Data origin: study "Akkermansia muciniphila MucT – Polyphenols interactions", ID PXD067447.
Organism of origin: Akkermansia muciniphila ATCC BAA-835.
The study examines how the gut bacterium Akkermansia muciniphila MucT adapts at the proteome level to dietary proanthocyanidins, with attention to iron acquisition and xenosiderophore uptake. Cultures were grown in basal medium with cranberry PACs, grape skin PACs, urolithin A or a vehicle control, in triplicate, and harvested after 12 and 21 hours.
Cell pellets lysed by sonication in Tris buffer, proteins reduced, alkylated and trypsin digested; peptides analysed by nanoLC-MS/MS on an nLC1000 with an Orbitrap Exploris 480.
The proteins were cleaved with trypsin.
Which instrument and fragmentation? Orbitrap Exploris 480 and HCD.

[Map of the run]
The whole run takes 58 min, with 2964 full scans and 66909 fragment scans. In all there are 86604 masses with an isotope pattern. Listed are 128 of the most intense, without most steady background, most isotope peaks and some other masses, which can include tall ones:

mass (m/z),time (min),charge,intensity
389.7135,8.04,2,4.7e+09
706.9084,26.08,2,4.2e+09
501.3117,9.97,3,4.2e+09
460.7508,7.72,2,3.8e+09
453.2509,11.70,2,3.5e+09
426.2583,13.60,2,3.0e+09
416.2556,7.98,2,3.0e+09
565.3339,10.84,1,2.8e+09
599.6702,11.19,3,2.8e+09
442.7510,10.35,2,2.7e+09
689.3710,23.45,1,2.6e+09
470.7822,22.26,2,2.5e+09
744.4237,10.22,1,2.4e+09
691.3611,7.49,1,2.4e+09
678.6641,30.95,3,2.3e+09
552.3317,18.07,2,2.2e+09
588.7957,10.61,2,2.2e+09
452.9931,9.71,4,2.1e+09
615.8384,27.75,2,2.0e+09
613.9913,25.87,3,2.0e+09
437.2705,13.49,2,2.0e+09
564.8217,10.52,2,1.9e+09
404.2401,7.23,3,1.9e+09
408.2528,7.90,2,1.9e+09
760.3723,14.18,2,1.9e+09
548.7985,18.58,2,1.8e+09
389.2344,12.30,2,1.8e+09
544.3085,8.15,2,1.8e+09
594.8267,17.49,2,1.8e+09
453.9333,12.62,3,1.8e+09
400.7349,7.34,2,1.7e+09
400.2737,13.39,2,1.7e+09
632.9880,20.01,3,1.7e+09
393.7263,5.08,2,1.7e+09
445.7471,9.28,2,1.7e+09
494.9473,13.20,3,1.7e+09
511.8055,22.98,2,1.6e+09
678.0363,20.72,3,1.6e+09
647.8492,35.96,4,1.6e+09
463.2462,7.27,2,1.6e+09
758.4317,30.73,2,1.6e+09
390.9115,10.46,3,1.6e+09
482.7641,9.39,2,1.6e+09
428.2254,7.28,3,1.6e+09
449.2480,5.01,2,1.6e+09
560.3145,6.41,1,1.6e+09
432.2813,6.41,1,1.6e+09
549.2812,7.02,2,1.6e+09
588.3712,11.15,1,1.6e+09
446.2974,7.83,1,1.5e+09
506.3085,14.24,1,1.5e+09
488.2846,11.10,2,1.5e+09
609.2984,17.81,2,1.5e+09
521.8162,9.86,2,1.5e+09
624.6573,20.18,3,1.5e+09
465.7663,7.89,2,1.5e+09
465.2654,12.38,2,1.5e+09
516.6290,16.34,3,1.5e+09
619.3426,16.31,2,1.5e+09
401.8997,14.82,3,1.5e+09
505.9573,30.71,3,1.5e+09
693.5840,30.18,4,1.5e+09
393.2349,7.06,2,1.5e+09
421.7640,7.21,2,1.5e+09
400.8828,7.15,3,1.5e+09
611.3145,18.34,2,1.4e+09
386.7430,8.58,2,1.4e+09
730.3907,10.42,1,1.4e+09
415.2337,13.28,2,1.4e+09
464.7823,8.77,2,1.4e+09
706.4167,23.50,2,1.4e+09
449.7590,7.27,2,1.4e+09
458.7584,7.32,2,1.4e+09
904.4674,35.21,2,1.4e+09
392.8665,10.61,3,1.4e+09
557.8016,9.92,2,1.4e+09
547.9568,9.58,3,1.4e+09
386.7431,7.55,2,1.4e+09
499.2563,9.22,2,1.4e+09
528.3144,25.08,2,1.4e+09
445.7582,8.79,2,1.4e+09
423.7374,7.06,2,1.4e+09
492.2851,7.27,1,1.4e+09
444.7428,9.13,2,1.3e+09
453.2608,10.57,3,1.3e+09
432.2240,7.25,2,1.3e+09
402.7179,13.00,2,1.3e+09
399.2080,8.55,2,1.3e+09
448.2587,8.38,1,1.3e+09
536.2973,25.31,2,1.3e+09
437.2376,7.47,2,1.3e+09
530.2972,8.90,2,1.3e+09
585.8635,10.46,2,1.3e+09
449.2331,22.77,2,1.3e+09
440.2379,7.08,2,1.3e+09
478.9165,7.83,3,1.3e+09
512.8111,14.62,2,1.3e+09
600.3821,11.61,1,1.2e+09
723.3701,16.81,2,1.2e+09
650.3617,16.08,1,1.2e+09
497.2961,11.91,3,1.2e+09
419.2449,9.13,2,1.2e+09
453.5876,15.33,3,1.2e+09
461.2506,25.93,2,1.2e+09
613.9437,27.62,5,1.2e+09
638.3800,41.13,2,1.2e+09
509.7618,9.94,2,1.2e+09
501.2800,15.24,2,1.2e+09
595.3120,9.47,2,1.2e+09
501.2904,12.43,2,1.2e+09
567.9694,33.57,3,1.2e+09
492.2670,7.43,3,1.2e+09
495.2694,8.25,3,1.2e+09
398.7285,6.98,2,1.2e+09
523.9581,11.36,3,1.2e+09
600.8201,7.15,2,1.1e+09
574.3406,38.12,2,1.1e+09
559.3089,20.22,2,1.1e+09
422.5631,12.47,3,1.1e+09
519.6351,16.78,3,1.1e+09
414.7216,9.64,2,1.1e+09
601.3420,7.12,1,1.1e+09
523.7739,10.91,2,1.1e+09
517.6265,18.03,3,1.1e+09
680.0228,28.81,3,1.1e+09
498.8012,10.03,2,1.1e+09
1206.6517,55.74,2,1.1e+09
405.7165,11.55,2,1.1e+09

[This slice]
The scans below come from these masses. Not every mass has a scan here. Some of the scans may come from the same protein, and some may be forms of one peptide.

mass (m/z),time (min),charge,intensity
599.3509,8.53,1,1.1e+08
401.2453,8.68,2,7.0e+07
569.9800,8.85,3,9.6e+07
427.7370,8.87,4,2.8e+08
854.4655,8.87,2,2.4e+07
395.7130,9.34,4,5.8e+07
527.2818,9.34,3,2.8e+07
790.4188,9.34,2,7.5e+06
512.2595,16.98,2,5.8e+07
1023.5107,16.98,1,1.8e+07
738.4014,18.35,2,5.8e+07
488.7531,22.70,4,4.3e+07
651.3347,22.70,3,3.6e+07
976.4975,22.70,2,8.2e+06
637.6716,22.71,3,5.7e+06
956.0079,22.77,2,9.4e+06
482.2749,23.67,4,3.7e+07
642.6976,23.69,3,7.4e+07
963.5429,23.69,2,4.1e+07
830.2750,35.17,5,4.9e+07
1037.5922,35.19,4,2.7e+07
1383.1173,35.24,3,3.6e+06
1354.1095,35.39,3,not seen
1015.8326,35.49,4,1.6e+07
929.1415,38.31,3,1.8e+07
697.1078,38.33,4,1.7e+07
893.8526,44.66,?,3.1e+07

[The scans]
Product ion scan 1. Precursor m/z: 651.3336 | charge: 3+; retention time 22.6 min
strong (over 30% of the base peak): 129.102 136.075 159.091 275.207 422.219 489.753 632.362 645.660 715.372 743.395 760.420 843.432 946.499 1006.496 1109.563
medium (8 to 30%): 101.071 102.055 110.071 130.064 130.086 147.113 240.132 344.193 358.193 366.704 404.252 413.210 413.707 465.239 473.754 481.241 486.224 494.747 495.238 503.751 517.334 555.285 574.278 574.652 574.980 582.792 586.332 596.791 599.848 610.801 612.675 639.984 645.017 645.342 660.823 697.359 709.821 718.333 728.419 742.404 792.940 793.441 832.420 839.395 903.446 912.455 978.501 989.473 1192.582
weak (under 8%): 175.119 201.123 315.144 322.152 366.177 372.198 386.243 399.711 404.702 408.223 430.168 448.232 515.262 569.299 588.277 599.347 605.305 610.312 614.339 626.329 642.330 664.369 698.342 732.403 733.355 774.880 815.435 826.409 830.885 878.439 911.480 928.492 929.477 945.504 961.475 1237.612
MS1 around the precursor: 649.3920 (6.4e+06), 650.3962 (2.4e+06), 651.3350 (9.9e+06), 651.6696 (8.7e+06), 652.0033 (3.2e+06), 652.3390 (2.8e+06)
Interpretation: KRETAEQYWQDLEKK 0.99
From: Uncharacterized protein (Amuc_1426, B2UKX5)
Identified fragments:
946.499,y7
760.420,y6
129.102,y1-18
843.432,b7
159.091,imm(W)
1006.496,b8
136.075,imm(Y)
422.219,b7^2
715.372,b6
645.660,parent-17^3
632.362,y5
1109.563,y8
743.395,y6-17
275.207,y2
503.751,b8^2
718.333,b11^2
147.113,y1
413.707,b7-17^2
473.754,y7^2
517.334,y4
978.501,a8
742.404,y6-18
596.791,b9^2
495.238,b8-17^2
101.071,imm(Q)
555.285,y8^2
839.395,b13^2
586.332,b5
102.055,imm(E)
130.086,y1-17
660.823,b10^2
358.193,b6^2
610.801,y9-17^2
912.455,y14^2
413.210,b7-18^2
465.239,y7-17^2
697.359,b6-18
1192.582,b9
494.747,b8-18^2
989.473,b8-17
903.446,b14^2
404.252,y3
709.821,b11-17^2
774.880,b12^2
588.277,b9-17^2
928.492,y7-18
698.342,b6-17
815.435,a7
610.312,y9-18^2
826.409,b7-17
386.243,y3-18
830.885,b13-17^2
315.144,internal-WQ
569.299,b5-17
372.198,y6-17^2
929.477,y7-17
1237.612,y9

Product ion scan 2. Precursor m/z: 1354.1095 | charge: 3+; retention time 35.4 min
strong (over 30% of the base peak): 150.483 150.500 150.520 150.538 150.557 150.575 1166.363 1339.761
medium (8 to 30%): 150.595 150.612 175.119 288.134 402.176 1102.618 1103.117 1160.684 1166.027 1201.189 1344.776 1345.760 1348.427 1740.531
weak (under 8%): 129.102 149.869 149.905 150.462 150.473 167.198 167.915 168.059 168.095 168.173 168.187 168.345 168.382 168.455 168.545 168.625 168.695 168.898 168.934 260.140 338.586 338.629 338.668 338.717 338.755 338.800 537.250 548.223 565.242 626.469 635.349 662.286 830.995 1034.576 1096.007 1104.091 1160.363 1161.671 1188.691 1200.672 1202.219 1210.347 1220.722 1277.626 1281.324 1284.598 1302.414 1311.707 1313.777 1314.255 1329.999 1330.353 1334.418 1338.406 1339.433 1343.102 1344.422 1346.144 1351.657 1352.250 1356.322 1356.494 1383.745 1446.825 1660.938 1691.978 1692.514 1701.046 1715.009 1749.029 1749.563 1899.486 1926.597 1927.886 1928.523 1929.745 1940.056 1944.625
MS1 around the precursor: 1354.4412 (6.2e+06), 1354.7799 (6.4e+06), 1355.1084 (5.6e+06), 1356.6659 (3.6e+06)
Interpretation: TWNYPPPPVIIRPQPPPPRPVPPSPIPLPVKPSLYR 0.90
From: Uncharacterized protein (Amuc_1426, B2UKX5)
Identified fragments:
1348.427,parent-17^3
1103.117,b19^2 M+1
175.119,y1
288.134,b2
402.176,b3
1102.618,b19^2
1201.189,y22^2
830.995,y15^2
565.242,b4
1313.777,y24^2
1200.672,b21^2
260.140,a2
635.349,y5
548.223,b4-17
662.286,b5

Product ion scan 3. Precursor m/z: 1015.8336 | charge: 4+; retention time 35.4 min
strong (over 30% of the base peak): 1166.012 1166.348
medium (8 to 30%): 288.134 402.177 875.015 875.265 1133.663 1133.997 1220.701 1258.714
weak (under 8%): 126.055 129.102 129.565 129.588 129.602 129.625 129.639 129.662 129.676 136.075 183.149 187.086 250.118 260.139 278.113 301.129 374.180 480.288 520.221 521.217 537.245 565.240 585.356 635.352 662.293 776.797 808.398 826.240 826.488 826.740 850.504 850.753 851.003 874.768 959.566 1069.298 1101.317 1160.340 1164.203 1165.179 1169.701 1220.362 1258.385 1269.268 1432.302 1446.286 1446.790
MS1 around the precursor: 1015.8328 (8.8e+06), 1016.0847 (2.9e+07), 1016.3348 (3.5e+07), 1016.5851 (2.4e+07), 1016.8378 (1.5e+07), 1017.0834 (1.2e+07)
The same neutral mass as scan 2, in a different charge state and at about the same time. Shared peaks include scan 2's b2, b3, b4, b5 and y5.
Interpretation: TWNYPPPPVIIRPQPPPPRPVPPSPIPLPVKPSLYR 0.60
From: Uncharacterized protein (Amuc_1426, B2UKX5), if the peptide is right
Identified fragments:
1166.348,y32^3 M+1
1166.012,y32^3
1133.997,y31^3 M+1
288.134,b2
402.177,b3
1133.663,y31^3
1258.714,y34^3 M+1
260.139,a2
565.240,b4
959.566,y8
537.245,a4
480.288,y8^2
1446.790,b26^2 M+1
585.356,y10^2
1101.317,y30^3
1169.701,y10
1258.385,y34^3
635.352,y5
1446.286,b26^2
374.180,a3
136.075,imm(Y)
662.293,b5

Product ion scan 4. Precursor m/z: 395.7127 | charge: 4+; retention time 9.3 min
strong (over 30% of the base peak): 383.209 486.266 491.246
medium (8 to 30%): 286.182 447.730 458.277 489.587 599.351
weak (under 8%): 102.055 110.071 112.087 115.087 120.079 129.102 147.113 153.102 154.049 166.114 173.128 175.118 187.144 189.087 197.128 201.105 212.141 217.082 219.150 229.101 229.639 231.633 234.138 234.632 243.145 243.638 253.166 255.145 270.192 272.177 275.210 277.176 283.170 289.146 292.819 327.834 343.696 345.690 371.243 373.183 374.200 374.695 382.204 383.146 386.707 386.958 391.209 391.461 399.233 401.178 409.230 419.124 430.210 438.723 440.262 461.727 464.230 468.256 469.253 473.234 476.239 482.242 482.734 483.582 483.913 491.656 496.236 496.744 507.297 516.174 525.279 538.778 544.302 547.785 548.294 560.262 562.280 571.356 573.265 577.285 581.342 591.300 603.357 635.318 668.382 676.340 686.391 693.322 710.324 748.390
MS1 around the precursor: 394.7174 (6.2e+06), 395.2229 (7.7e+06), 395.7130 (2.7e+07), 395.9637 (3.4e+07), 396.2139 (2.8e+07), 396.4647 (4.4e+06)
Interpretation: IRESLSEAERHPR 0.99
From: Uncharacterized protein (Amuc_1426, B2UKX5)
Identified fragments:
491.246,y8^2
486.266,b4
383.209,y6^2
447.730,y7^2
489.587,y12^3
599.351,b5
482.734,y8-17^2
468.256,b4-18
571.356,a5
547.785,y9^2
438.723,y7-18^2
482.242,y8-18^2
327.834,y8^3
272.177,y2
175.118,y1
409.230,y3
283.170,y4^2
102.055,imm(E)
399.233,b3
243.638,b4^2
253.166,b2-17
391.209,b10^3
217.082,internal-ES
189.087,internal-ES-28
374.200,y6-18^2
391.461,parent-17^4
374.695,y6-17^2
748.390,y6-17
686.391,b6
382.204,b3-17
255.145,y2-17
538.778,y9-18^2
112.087,imm(R-17)
270.192,b2
668.382,b6-18
234.632,b4-18^2
373.183,internal-RES
110.071,imm(H)
343.696,b6^2
371.243,a3
591.300,y10^2
581.342,b5-18

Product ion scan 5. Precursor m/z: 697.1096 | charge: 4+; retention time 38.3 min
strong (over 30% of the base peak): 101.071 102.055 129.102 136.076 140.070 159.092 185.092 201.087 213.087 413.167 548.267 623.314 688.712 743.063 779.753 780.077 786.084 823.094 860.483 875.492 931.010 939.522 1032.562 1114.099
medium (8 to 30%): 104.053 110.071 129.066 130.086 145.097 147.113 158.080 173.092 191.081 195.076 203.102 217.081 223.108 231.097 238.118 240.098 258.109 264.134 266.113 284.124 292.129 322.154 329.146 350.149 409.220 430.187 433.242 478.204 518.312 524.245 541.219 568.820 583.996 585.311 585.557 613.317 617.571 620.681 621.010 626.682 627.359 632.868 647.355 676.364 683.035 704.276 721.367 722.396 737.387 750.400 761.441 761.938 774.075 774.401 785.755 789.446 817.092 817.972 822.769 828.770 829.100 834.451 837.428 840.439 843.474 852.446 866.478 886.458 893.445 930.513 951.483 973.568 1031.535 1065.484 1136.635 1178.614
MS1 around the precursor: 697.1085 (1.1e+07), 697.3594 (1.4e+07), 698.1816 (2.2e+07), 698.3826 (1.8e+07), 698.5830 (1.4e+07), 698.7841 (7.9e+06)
Interpretation: ETAEQYWQDLEKKYLALKDGTQK 0.99
From: Uncharacterized protein (Amuc_1426, B2UKX5)
Identified fragments:
743.063,y18^3
688.712,y17^3
201.087,internal-AE
129.102,y1-18
102.055,a1
939.522,y16^2
1032.562,y17^2
875.492,y15^2
860.483,y8
213.087,b2-18
786.084,y19^3 M+1
413.167,b4-18
159.092,imm(W)
931.010,y16-17^2
1114.099,y18^2
101.071,imm(Q)
548.267,y5
136.076,imm(Y)
203.102,a2
789.446,y7
676.364,y6
173.092,internal-TA
852.446,y21^3
329.146,internal-AEQ
829.100,y20^3 M+1
973.568,y9
433.242,y4
284.124,b3-18
231.097,b2
1136.635,y10
258.109,internal-EQ
240.098,internal-EQ-18
785.755,y19^3
147.113,y1
350.149,internal-YW
322.154,internal-YW-28
626.682,y16^3
817.972,y14^2
828.770,y20^3
264.134,internal-QY-28
930.513,y16-18^2
541.219,b5-18
761.938,y13^2 M+1
145.097,internal-TA-28
583.996,y15^3
632.868,y11^2
866.478,y15-18^2
761.441,y13^2
292.129,internal-QY
130.086,y1-17
568.820,y10^2

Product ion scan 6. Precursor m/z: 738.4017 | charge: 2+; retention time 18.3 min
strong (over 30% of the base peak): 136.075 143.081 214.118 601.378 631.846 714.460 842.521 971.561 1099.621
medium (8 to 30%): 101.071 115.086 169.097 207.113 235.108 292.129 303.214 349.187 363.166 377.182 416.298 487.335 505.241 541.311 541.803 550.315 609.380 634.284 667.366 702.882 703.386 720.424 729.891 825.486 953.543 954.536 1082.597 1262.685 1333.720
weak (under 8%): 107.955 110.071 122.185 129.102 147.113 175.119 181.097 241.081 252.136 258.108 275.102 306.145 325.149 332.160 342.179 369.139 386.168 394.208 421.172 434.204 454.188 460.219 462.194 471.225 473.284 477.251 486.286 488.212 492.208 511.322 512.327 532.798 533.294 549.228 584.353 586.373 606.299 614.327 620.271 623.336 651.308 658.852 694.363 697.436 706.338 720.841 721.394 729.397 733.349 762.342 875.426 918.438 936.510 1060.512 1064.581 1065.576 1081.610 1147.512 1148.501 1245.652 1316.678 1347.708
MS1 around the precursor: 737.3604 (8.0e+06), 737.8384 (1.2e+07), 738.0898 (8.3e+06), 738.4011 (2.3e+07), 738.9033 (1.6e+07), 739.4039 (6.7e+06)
Interpretation: AAAYQEQINAIRK 0.99
From: Uncharacterized protein (Amuc_1426, B2UKX5)
Identified fragments:
971.561,y8
1099.621,y9
214.118,b3
842.521,y7
136.075,imm(Y)
601.378,y5
714.460,y6
143.081,b2
631.846,y10^2
667.366,y11^2
349.187,a4
303.214,y2
1262.685,y10
1082.597,y9-17
292.129,internal-YQ
541.803,y9-17^2
487.335,y4
207.113,internal-AY-28
115.086,a2
550.315,y9^2
377.182,b4
954.536,y8-17
729.891,parent-17^2
416.298,y3
1333.720,y11
825.486,y7-17
703.386,y12^2 M+1
101.071,imm(Q)
363.166,internal-AYQ
634.284,b6
702.882,y12^2
235.108,internal-AY
505.241,b5
541.311,y9-18^2
658.852,y11-17^2
762.342,b7
258.108,internal-QE
584.353,y5-17
129.102,y1-18
434.204,internal-AAYQ
421.172,internal-YQE
623.336,y10-17^2
306.145,internal-AAY
1081.610,y9-18
386.168,internal-QEQ
875.426,b8
147.113,y1
697.436,y6-17
1060.512,b10
1245.652,y10-17
492.208,internal-AYQE
729.397,parent-18^2
694.363,y12-17^2
549.228,internal-YQEQ
488.212,b5-17
486.286,y8^2

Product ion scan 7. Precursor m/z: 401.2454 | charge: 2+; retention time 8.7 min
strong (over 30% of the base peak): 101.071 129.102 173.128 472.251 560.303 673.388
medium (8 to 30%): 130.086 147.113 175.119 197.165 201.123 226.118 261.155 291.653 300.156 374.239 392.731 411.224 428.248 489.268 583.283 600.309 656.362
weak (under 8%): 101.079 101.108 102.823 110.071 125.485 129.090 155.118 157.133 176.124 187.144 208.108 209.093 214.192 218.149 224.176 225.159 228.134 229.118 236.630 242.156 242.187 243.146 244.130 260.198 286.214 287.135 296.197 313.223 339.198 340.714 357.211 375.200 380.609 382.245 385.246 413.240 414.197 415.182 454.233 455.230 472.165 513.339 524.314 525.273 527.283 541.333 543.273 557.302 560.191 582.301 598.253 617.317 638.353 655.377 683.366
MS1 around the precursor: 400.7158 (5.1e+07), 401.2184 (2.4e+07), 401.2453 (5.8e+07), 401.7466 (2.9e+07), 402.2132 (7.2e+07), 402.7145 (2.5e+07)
Interpretation: KIADLNK 0.50; or KLADLNK 0.50
From: Uncharacterized protein (Amuc_1426, B2UKX5)
Identified fragments for the first candidate:
129.102,y1-18
560.303,y5
673.388,y6
392.731,parent-17^2
374.239,y3
261.155,y2
147.113,y1
300.156,internal-IAD
130.086,y1-17
489.268,y4
411.224,b4-17
656.362,y6-17
428.248,b4
244.130,y2-17
101.108,a1
638.353,b6-17
225.159,b2-17
655.377,b6
414.197,internal-ADLN
242.187,b2
541.333,b5
214.192,a2
543.273,y5-17
224.176,b2-18
243.146,y2-18
513.339,a5
296.197,b3-17
313.223,b3
357.211,y3-17
413.240,internal-IADL

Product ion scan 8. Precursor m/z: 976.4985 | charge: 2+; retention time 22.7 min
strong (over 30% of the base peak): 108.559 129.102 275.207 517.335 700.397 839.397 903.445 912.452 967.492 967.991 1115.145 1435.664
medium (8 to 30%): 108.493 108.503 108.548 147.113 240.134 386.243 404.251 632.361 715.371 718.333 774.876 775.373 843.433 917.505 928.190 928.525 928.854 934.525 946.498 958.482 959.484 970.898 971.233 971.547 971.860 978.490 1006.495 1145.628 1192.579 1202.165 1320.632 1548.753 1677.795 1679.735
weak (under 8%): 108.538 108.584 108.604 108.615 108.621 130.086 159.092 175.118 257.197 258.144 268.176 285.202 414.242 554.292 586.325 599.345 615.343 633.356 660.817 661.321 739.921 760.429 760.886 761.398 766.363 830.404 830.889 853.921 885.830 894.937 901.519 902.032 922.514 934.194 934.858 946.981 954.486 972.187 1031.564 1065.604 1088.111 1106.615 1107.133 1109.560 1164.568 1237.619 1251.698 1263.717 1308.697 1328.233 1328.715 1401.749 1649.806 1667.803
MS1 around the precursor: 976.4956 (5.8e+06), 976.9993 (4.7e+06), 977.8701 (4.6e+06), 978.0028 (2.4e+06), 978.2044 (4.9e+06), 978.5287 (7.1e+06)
Same neutral mass as scan 1, in a different charge state and at about the same time. The peaks in common include that scan's y3, y4, y5, y6, y7, y8, y9 and y14^2.
Interpretation: KRETAEQYWQDLEKK 0.99
From: Uncharacterized protein (Amuc_1426, B2UKX5)
Identified fragments:
967.991,parent-17^2
903.445,b14^2
967.492,parent-18^2
275.207,y2
129.102,y1-18
912.452,y14^2
1435.664,b11
839.397,b13^2
517.335,y4
1677.795,b13
718.333,b11^2
1006.495,b8
632.361,y5
715.371,b6
240.134,internal-EK-18
404.251,y3
946.498,y7
1192.579,b9
775.373,b12^2 M+1
843.433,b7
1320.632,b10
1548.753,b12
147.113,y1
386.243,y3-18
774.876,b12^2
830.889,b13-17^2
760.429,y6
257.197,y2-18
894.937,b14-17^2
1237.619,y9
1109.560,y8
159.092,imm(W)
285.202,b2
268.176,b2-17
414.242,b3
258.144,internal-EK
661.321,b10^2 M+1
766.363,b12-17^2
660.817,b10^2
130.086,y1-17
1667.803,y13
586.325,b5

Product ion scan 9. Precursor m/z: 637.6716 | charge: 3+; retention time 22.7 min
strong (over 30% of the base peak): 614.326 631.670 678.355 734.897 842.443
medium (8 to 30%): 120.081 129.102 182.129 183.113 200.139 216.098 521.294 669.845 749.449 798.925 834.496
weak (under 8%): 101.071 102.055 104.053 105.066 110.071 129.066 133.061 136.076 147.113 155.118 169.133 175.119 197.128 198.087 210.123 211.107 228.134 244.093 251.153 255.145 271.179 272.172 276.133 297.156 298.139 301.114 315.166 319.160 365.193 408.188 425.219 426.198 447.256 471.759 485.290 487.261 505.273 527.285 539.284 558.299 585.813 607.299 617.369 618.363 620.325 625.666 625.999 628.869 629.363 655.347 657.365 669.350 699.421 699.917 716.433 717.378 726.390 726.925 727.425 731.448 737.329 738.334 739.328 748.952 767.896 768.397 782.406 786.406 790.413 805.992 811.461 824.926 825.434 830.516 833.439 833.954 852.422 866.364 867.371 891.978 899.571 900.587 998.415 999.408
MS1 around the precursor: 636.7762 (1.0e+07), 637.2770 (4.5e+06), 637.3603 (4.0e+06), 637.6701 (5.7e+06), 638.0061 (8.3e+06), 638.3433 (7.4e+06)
Interpretation: QVSQLQGEVREVASQPR 0.99
From: Uncharacterized protein (Amuc_1426, B2UKX5)
Identified fragments:
842.443,y15^2
631.670,parent-18^3
678.355,y12^2
734.897,y13^2
614.326,y11^2
200.139,a2
521.294,y9^2
798.925,y14^2
216.098,internal-SQ
669.845,y12-17^2
790.413,y14-17^2
891.978,y16^2
175.119,y1
228.134,b2
101.071,a1
426.198,b4-17
210.123,b2-18
768.397,y7-18
558.299,y5
297.156,b3-18
315.166,b3
298.139,b3-17
852.422,b8-18
539.284,b5-17
255.145,y2-17
198.087,internal-SQ-18
211.107,b2-17
585.813,y10^2
669.350,y12-18^2
833.439,y15-18^2
786.406,y7
726.390,y13-17^2
272.172,y2
102.055,imm(E)
487.261,y4
471.759,y8^2
657.365,y6
425.219,b4-18

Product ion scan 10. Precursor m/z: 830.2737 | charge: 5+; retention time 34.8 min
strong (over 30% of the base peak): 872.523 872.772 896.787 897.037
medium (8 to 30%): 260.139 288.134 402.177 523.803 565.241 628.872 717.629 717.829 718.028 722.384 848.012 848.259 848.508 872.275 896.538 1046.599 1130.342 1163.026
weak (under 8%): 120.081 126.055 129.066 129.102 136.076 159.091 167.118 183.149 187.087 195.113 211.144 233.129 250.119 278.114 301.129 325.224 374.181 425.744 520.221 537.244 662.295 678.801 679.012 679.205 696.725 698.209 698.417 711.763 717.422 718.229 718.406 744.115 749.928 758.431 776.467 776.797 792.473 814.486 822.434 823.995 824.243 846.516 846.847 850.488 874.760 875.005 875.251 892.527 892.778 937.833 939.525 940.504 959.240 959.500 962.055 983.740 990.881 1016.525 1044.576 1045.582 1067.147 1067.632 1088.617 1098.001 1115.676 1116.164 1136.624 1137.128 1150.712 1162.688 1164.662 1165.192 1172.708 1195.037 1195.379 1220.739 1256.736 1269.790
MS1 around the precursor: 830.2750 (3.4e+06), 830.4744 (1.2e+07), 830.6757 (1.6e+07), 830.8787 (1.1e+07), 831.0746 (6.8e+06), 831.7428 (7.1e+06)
Compared with scan 2, this peptide measures about 87.03 Da heavier. Shared peaks include that scan's b2, b3, b4 and b5. Shifted by that mass: that scan's y5 to 722.384 (y6 here).
Interpretation: TWNYPPPPVIIRPQPPPPRPVPPSPIPLPVKPSLYRS 0.90
From: Uncharacterized protein (Amuc_1426, B2UKX5)
Identified fragments:
288.134,b2
402.177,b3
1163.026,y32^3 M+1
1130.342,y31^3
260.139,a2
1046.599,y9
565.241,b4
523.803,y9^2
628.872,y11^2
722.384,y6
537.244,a4
1162.688,y32^3
1256.736,y11
136.076,imm(Y)
1195.379,y33^3 M+1
374.181,a3
425.744,y7^2
325.224,internal-PVK
662.295,b5
159.091,imm(W)
1195.037,y33^3

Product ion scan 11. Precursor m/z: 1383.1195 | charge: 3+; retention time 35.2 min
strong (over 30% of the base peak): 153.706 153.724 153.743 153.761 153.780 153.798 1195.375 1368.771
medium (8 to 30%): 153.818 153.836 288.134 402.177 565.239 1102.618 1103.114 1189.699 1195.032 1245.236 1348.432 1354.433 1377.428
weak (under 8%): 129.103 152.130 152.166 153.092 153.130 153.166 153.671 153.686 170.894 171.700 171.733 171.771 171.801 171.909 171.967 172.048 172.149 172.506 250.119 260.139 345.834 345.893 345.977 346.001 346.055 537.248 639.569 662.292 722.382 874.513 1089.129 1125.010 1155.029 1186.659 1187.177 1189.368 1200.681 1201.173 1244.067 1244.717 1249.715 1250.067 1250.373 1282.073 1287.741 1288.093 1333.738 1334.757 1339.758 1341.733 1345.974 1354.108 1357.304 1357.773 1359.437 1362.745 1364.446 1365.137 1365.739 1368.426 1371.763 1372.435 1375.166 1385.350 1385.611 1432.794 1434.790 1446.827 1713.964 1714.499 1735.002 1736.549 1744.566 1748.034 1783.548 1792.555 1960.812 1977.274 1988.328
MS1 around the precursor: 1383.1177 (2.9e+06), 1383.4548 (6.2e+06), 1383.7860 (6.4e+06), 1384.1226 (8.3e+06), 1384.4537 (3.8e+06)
The same neutral mass as scan 10, in a different charge state and at about the same time. Shared peaks include that scan's b2, b3, b4, b5 and y6.
Interpretation: TWNYPPPPVIIRPQPPPPRPVPPSPIPLPVKPSLYRS 0.90
From: Uncharacterized protein (Amuc_1426, B2UKX5)
Identified fragments:
1377.428,parent-17^3
1103.114,b19^2 M+1
402.177,b3
1102.618,b19^2
288.134,b2
565.239,b4
1201.173,b21^2 M+1
1244.717,y23^2
874.513,y16^2
537.248,a4
260.139,a2
1187.177,y22-18^2
1357.304,y25^2
1783.548,y33-17^2
722.382,y6
1200.681,b21^2
1735.002,y32-17^2
1748.034,y16
662.292,b5
1434.790,b12

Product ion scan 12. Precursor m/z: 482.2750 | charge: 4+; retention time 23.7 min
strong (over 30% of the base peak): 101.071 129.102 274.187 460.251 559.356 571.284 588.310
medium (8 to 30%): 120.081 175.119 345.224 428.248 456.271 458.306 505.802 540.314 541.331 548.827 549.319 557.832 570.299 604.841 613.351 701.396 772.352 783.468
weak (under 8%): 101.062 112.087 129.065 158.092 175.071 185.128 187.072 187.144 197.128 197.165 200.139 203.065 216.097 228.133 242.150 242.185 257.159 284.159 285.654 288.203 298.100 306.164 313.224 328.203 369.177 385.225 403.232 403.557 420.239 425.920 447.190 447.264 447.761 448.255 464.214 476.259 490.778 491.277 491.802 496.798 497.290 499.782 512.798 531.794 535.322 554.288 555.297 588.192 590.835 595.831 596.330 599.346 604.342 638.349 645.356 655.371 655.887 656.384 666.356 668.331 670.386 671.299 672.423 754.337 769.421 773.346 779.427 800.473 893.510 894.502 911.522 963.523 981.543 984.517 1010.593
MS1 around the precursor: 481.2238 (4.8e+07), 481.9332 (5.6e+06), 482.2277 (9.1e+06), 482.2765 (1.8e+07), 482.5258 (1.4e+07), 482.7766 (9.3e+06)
Interpretation: KIADLNKQVSQLQGEVR 0.99
From: Uncharacterized protein (Amuc_1426, B2UKX5)
Identified fragments:
460.251,y4
588.310,y5
101.071,imm(Q)
571.284,y5-17
274.187,y2
175.119,y1
613.351,b11^2
701.396,y6
549.319,b10^2
505.802,b9^2
604.841,b11-17^2
428.248,b4
541.331,b5
540.314,b10-18^2
456.271,b8^2
570.299,y5-18
783.468,b7
447.761,b8-17^2
403.232,y3
158.092,y1-17
447.264,b8-18^2
216.097,internal-SQ
285.654,y5-18^2
497.290,b9-17^2
655.371,b6
257.159,y2-17
313.224,b3
894.502,b8-17
911.522,b8
242.185,b2
242.150,internal-QL
604.342,b11-18^2
200.139,internal-LN-28
638.349,b6-17
496.798,b9-18^2
228.133,internal-LN
1010.593,b9
112.087,imm(R-17)
385.225,y3-18
187.072,internal-AD
185.128,internal-IA
893.510,b8-18
Apparently also in the isolation window: DSAKPGDTITLGIR (3+, m/z 481.93): b2 203.065, y2 288.203, y3 345.224, y4 458.306, y5 559.356, b7 671.299

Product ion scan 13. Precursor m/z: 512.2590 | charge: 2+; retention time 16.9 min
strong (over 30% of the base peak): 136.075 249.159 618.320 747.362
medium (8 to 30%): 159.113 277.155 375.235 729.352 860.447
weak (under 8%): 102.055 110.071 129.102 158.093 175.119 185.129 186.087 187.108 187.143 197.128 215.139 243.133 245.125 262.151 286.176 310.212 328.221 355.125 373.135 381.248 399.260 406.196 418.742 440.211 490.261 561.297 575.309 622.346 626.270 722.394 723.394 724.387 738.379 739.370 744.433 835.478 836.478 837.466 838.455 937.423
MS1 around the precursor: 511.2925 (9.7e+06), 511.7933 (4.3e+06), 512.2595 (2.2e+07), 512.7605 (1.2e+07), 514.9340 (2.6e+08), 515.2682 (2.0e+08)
Interpretation: YLEGADISR 0.99
From: Uncharacterized protein (Amuc_1426, B2UKX5)
Identified fragments:
747.362,y7
136.075,imm(Y)
249.159,a2
618.320,y6
860.447,y8
277.155,b2
729.352,y7-18
375.235,y3
490.261,y4
215.139,internal-LE-28
561.297,y5
175.119,y1
262.151,y2
158.093,y1-17
243.133,internal-LE
245.125,y2-17
406.196,b3
102.055,imm(E)
373.135,internal-EGAD

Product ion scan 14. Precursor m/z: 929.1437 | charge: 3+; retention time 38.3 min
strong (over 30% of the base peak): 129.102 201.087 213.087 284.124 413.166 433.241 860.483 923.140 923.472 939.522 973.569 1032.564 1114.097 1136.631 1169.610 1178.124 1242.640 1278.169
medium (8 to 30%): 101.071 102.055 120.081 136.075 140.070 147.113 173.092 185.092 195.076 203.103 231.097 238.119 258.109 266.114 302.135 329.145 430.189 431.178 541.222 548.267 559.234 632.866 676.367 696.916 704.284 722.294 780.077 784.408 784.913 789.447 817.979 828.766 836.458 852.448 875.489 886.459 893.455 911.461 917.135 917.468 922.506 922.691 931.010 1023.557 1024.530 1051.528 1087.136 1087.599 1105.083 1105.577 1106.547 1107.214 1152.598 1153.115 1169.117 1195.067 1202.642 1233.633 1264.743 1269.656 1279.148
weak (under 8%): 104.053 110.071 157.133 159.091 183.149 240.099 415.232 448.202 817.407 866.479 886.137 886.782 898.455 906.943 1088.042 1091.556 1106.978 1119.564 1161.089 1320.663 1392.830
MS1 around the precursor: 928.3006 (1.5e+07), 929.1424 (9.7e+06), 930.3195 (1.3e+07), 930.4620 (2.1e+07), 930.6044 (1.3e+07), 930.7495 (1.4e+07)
Same neutral mass as scan 5, in a different charge state and at about the same time. The peaks in common include that scan's y11^2, y14^2, y15^2, y16^2, y17^2, y18^2, y20^3 and y21^3.
Interpretation: ETAEQYWQDLEKKYLALKDGTQK 0.99
From: Uncharacterized protein (Amuc_1426, B2UKX5)
Identified fragments:
1032.564,y17^2
1114.097,y18^2
923.472,parent-17^3
1178.124,y19^2
923.140,parent-18^3
1169.610,y19-17^2
129.102,y1-18
860.483,y8
939.522,y16^2
284.124,b3-18
433.241,y4
1278.169,y21^2
1136.631,y10
201.087,internal-AE
973.569,y9
413.166,b4-18
1242.640,y20^2
213.087,b2-18
875.489,y15^2
789.447,y7
676.367,y6
231.097,b2
704.284,b6-18
931.010,y16-17^2
548.267,y5
541.222,b5-18
102.055,a1
1105.577,y18-17^2
203.103,a2
852.448,y21^3
431.178,b4
1023.557,y17-18^2
329.145,internal-AEQ
696.916,y12^2
258.109,internal-EQ
302.135,b3
1169.117,y19-18^2
817.979,y14^2
722.294,b6
101.071,imm(Q)
559.234,b5
1264.743,y11
1105.083,y18-18^2
136.075,imm(Y)
173.092,internal-TA
1233.633,y20-18^2
147.113,y1
632.866,y11^2
828.766,y20^3
1269.656,y21-17^2
1392.830,y12
1119.564,b18^2
159.091,imm(W)
415.232,y4-18
240.099,internal-EQ-18
866.479,y15-18^2

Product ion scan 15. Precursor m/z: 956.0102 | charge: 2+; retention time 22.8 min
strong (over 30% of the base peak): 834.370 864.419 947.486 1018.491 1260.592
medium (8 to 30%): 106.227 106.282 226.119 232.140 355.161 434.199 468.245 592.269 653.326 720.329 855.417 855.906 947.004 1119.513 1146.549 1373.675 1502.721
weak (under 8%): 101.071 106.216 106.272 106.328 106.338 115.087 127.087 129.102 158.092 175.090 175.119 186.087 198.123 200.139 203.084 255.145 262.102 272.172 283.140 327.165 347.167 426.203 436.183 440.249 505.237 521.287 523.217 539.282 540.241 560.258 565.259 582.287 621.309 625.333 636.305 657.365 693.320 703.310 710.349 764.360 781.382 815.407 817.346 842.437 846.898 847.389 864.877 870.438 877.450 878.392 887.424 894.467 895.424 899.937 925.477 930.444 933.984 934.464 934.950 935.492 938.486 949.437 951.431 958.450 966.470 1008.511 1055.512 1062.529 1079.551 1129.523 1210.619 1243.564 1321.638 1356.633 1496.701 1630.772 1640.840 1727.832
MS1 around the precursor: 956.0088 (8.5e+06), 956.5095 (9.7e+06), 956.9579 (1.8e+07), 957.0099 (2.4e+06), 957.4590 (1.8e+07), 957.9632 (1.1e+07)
The same neutral mass as scan 9, at another charge and at about the same time. Shared peaks include scan 9's y1, y2, y6, y9^2 and y15^2.
Interpretation: QVSQLQGEVREVASQPR 0.90
From: Uncharacterized protein (Amuc_1426, B2UKX5)
Identified fragments:
947.486,parent-17^2
947.004,parent-18^2
158.092,y1-17
255.145,y2-17
1210.619,y11-17
175.119,y1
539.282,b5-17
426.203,b4-17
272.172,y2
925.477,y8-17
200.139,a2
657.365,y6
521.287,y9^2
842.437,y15^2
870.438,b8
101.071,a1
Apparently also in the isolation window: NAPQEINQAINQSASDGR (2+, m/z 956.96): b2 186.087, y2 232.140, b3 283.140, y3 347.167, y4 434.199, y5 505.237, b5 540.241, y6 592.269, b6 653.326, y7 720.329, y8 834.370, b8 895.424, y10 1018.491, b10 1079.551, y11 1146.549, y12 1260.592, b12 1321.638, y13 1373.675, y14 1502.721, y15 1630.772, y16 1727.832

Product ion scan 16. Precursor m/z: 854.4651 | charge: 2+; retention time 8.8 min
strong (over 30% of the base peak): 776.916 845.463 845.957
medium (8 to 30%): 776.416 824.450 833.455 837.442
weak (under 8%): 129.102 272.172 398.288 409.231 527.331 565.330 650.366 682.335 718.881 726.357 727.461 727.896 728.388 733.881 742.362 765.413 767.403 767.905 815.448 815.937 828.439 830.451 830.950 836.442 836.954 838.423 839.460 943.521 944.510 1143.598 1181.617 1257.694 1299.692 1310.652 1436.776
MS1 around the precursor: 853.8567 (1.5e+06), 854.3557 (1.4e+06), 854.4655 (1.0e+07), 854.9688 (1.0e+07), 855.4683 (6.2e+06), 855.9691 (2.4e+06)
Against scan 4, the neutral mass is about 128.09 Da heavier. The peaks in common include scan 4's y2 and y3. Moved by the same mass: scan 4's b2 to 398.288 (b3 here), b3 to 527.331 (b4 here).
Interpretation: KIRESLSEAERHPR 0.99
From: Uncharacterized protein (Amuc_1426, B2UKX5)
Identified fragments:
845.957,parent-17^2
845.463,parent-18^2
565.330,y4
1143.598,b10
409.231,y3
272.172,y2
943.521,b8
765.413,y6
398.288,b3
1299.692,b11
527.331,b4
767.905,b13^2 M+1
767.403,b13^2
718.881,b12^2
1181.617,y10
1310.652,y11
650.366,b11^2
1436.776,b12
733.881,y12^2

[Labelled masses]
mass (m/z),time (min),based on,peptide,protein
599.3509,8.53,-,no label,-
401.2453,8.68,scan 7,KIADLNK (I or L uncertain),Uncharacterized protein (B2UKX5)
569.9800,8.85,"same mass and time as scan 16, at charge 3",KIRESLSEAERHPR,Uncharacterized protein (B2UKX5)
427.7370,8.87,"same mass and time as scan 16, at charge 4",KIRESLSEAERHPR,Uncharacterized protein (B2UKX5)
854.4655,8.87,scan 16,KIRESLSEAERHPR,Uncharacterized protein (B2UKX5)
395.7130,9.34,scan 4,IRESLSEAERHPR,Uncharacterized protein (B2UKX5)
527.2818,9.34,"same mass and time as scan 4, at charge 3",IRESLSEAERHPR,Uncharacterized protein (B2UKX5)
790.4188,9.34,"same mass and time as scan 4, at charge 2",IRESLSEAERHPR,Uncharacterized protein (B2UKX5)
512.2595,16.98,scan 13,YLEGADISR,Uncharacterized protein (B2UKX5)
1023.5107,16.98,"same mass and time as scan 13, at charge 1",YLEGADISR,Uncharacterized protein (B2UKX5)
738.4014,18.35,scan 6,AAAYQEQINAIRK,Uncharacterized protein (B2UKX5)
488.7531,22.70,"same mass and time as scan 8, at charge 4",KRETAEQYWQDLEKK,Uncharacterized protein (B2UKX5)
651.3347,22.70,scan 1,KRETAEQYWQDLEKK,Uncharacterized protein (B2UKX5)
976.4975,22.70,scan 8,KRETAEQYWQDLEKK,Uncharacterized protein (B2UKX5)
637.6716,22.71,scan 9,QVSQLQGEVREVASQPR,Uncharacterized protein (B2UKX5)
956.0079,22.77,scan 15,QVSQLQGEVREVASQPR,Uncharacterized protein (B2UKX5)
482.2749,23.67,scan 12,KIADLNKQVSQLQGEVR,Uncharacterized protein (B2UKX5)
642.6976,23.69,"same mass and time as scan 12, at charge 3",KIADLNKQVSQLQGEVR,Uncharacterized protein (B2UKX5)
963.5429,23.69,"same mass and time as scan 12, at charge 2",KIADLNKQVSQLQGEVR,Uncharacterized protein (B2UKX5)
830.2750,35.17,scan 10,TWNYPPPPVIIRPQPPPPRPVPPSPIPLPVKPSLYRS,Uncharacterized protein (B2UKX5)
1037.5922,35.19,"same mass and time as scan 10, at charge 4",TWNYPPPPVIIRPQPPPPRPVPPSPIPLPVKPSLYRS,Uncharacterized protein (B2UKX5)
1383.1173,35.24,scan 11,TWNYPPPPVIIRPQPPPPRPVPPSPIPLPVKPSLYRS,Uncharacterized protein (B2UKX5)
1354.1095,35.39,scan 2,TWNYPPPPVIIRPQPPPPRPVPPSPIPLPVKPSLYR,Uncharacterized protein (B2UKX5)
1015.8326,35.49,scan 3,TWNYPPPPVIIRPQPPPPRPVPPSPIPLPVKPSLYR (uncertain),"Uncharacterized protein (B2UKX5), if the peptide is right"
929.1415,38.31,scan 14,ETAEQYWQDLEKKYLALKDGTQK,Uncharacterized protein (B2UKX5)
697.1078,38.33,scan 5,ETAEQYWQDLEKKYLALKDGTQK,Uncharacterized protein (B2UKX5)
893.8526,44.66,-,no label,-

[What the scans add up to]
- Scans 1, 2, 4, 5, 6, 7, 8, 9, 10, 11, 12, 13, 14, 15 and 16: 11 peptides of Uncharacterized protein (Amuc_1426, B2UKX5). These scans cover residues 105-127, 168-229 and 241-277 of its 277 residues. Scan 3 may belong here too.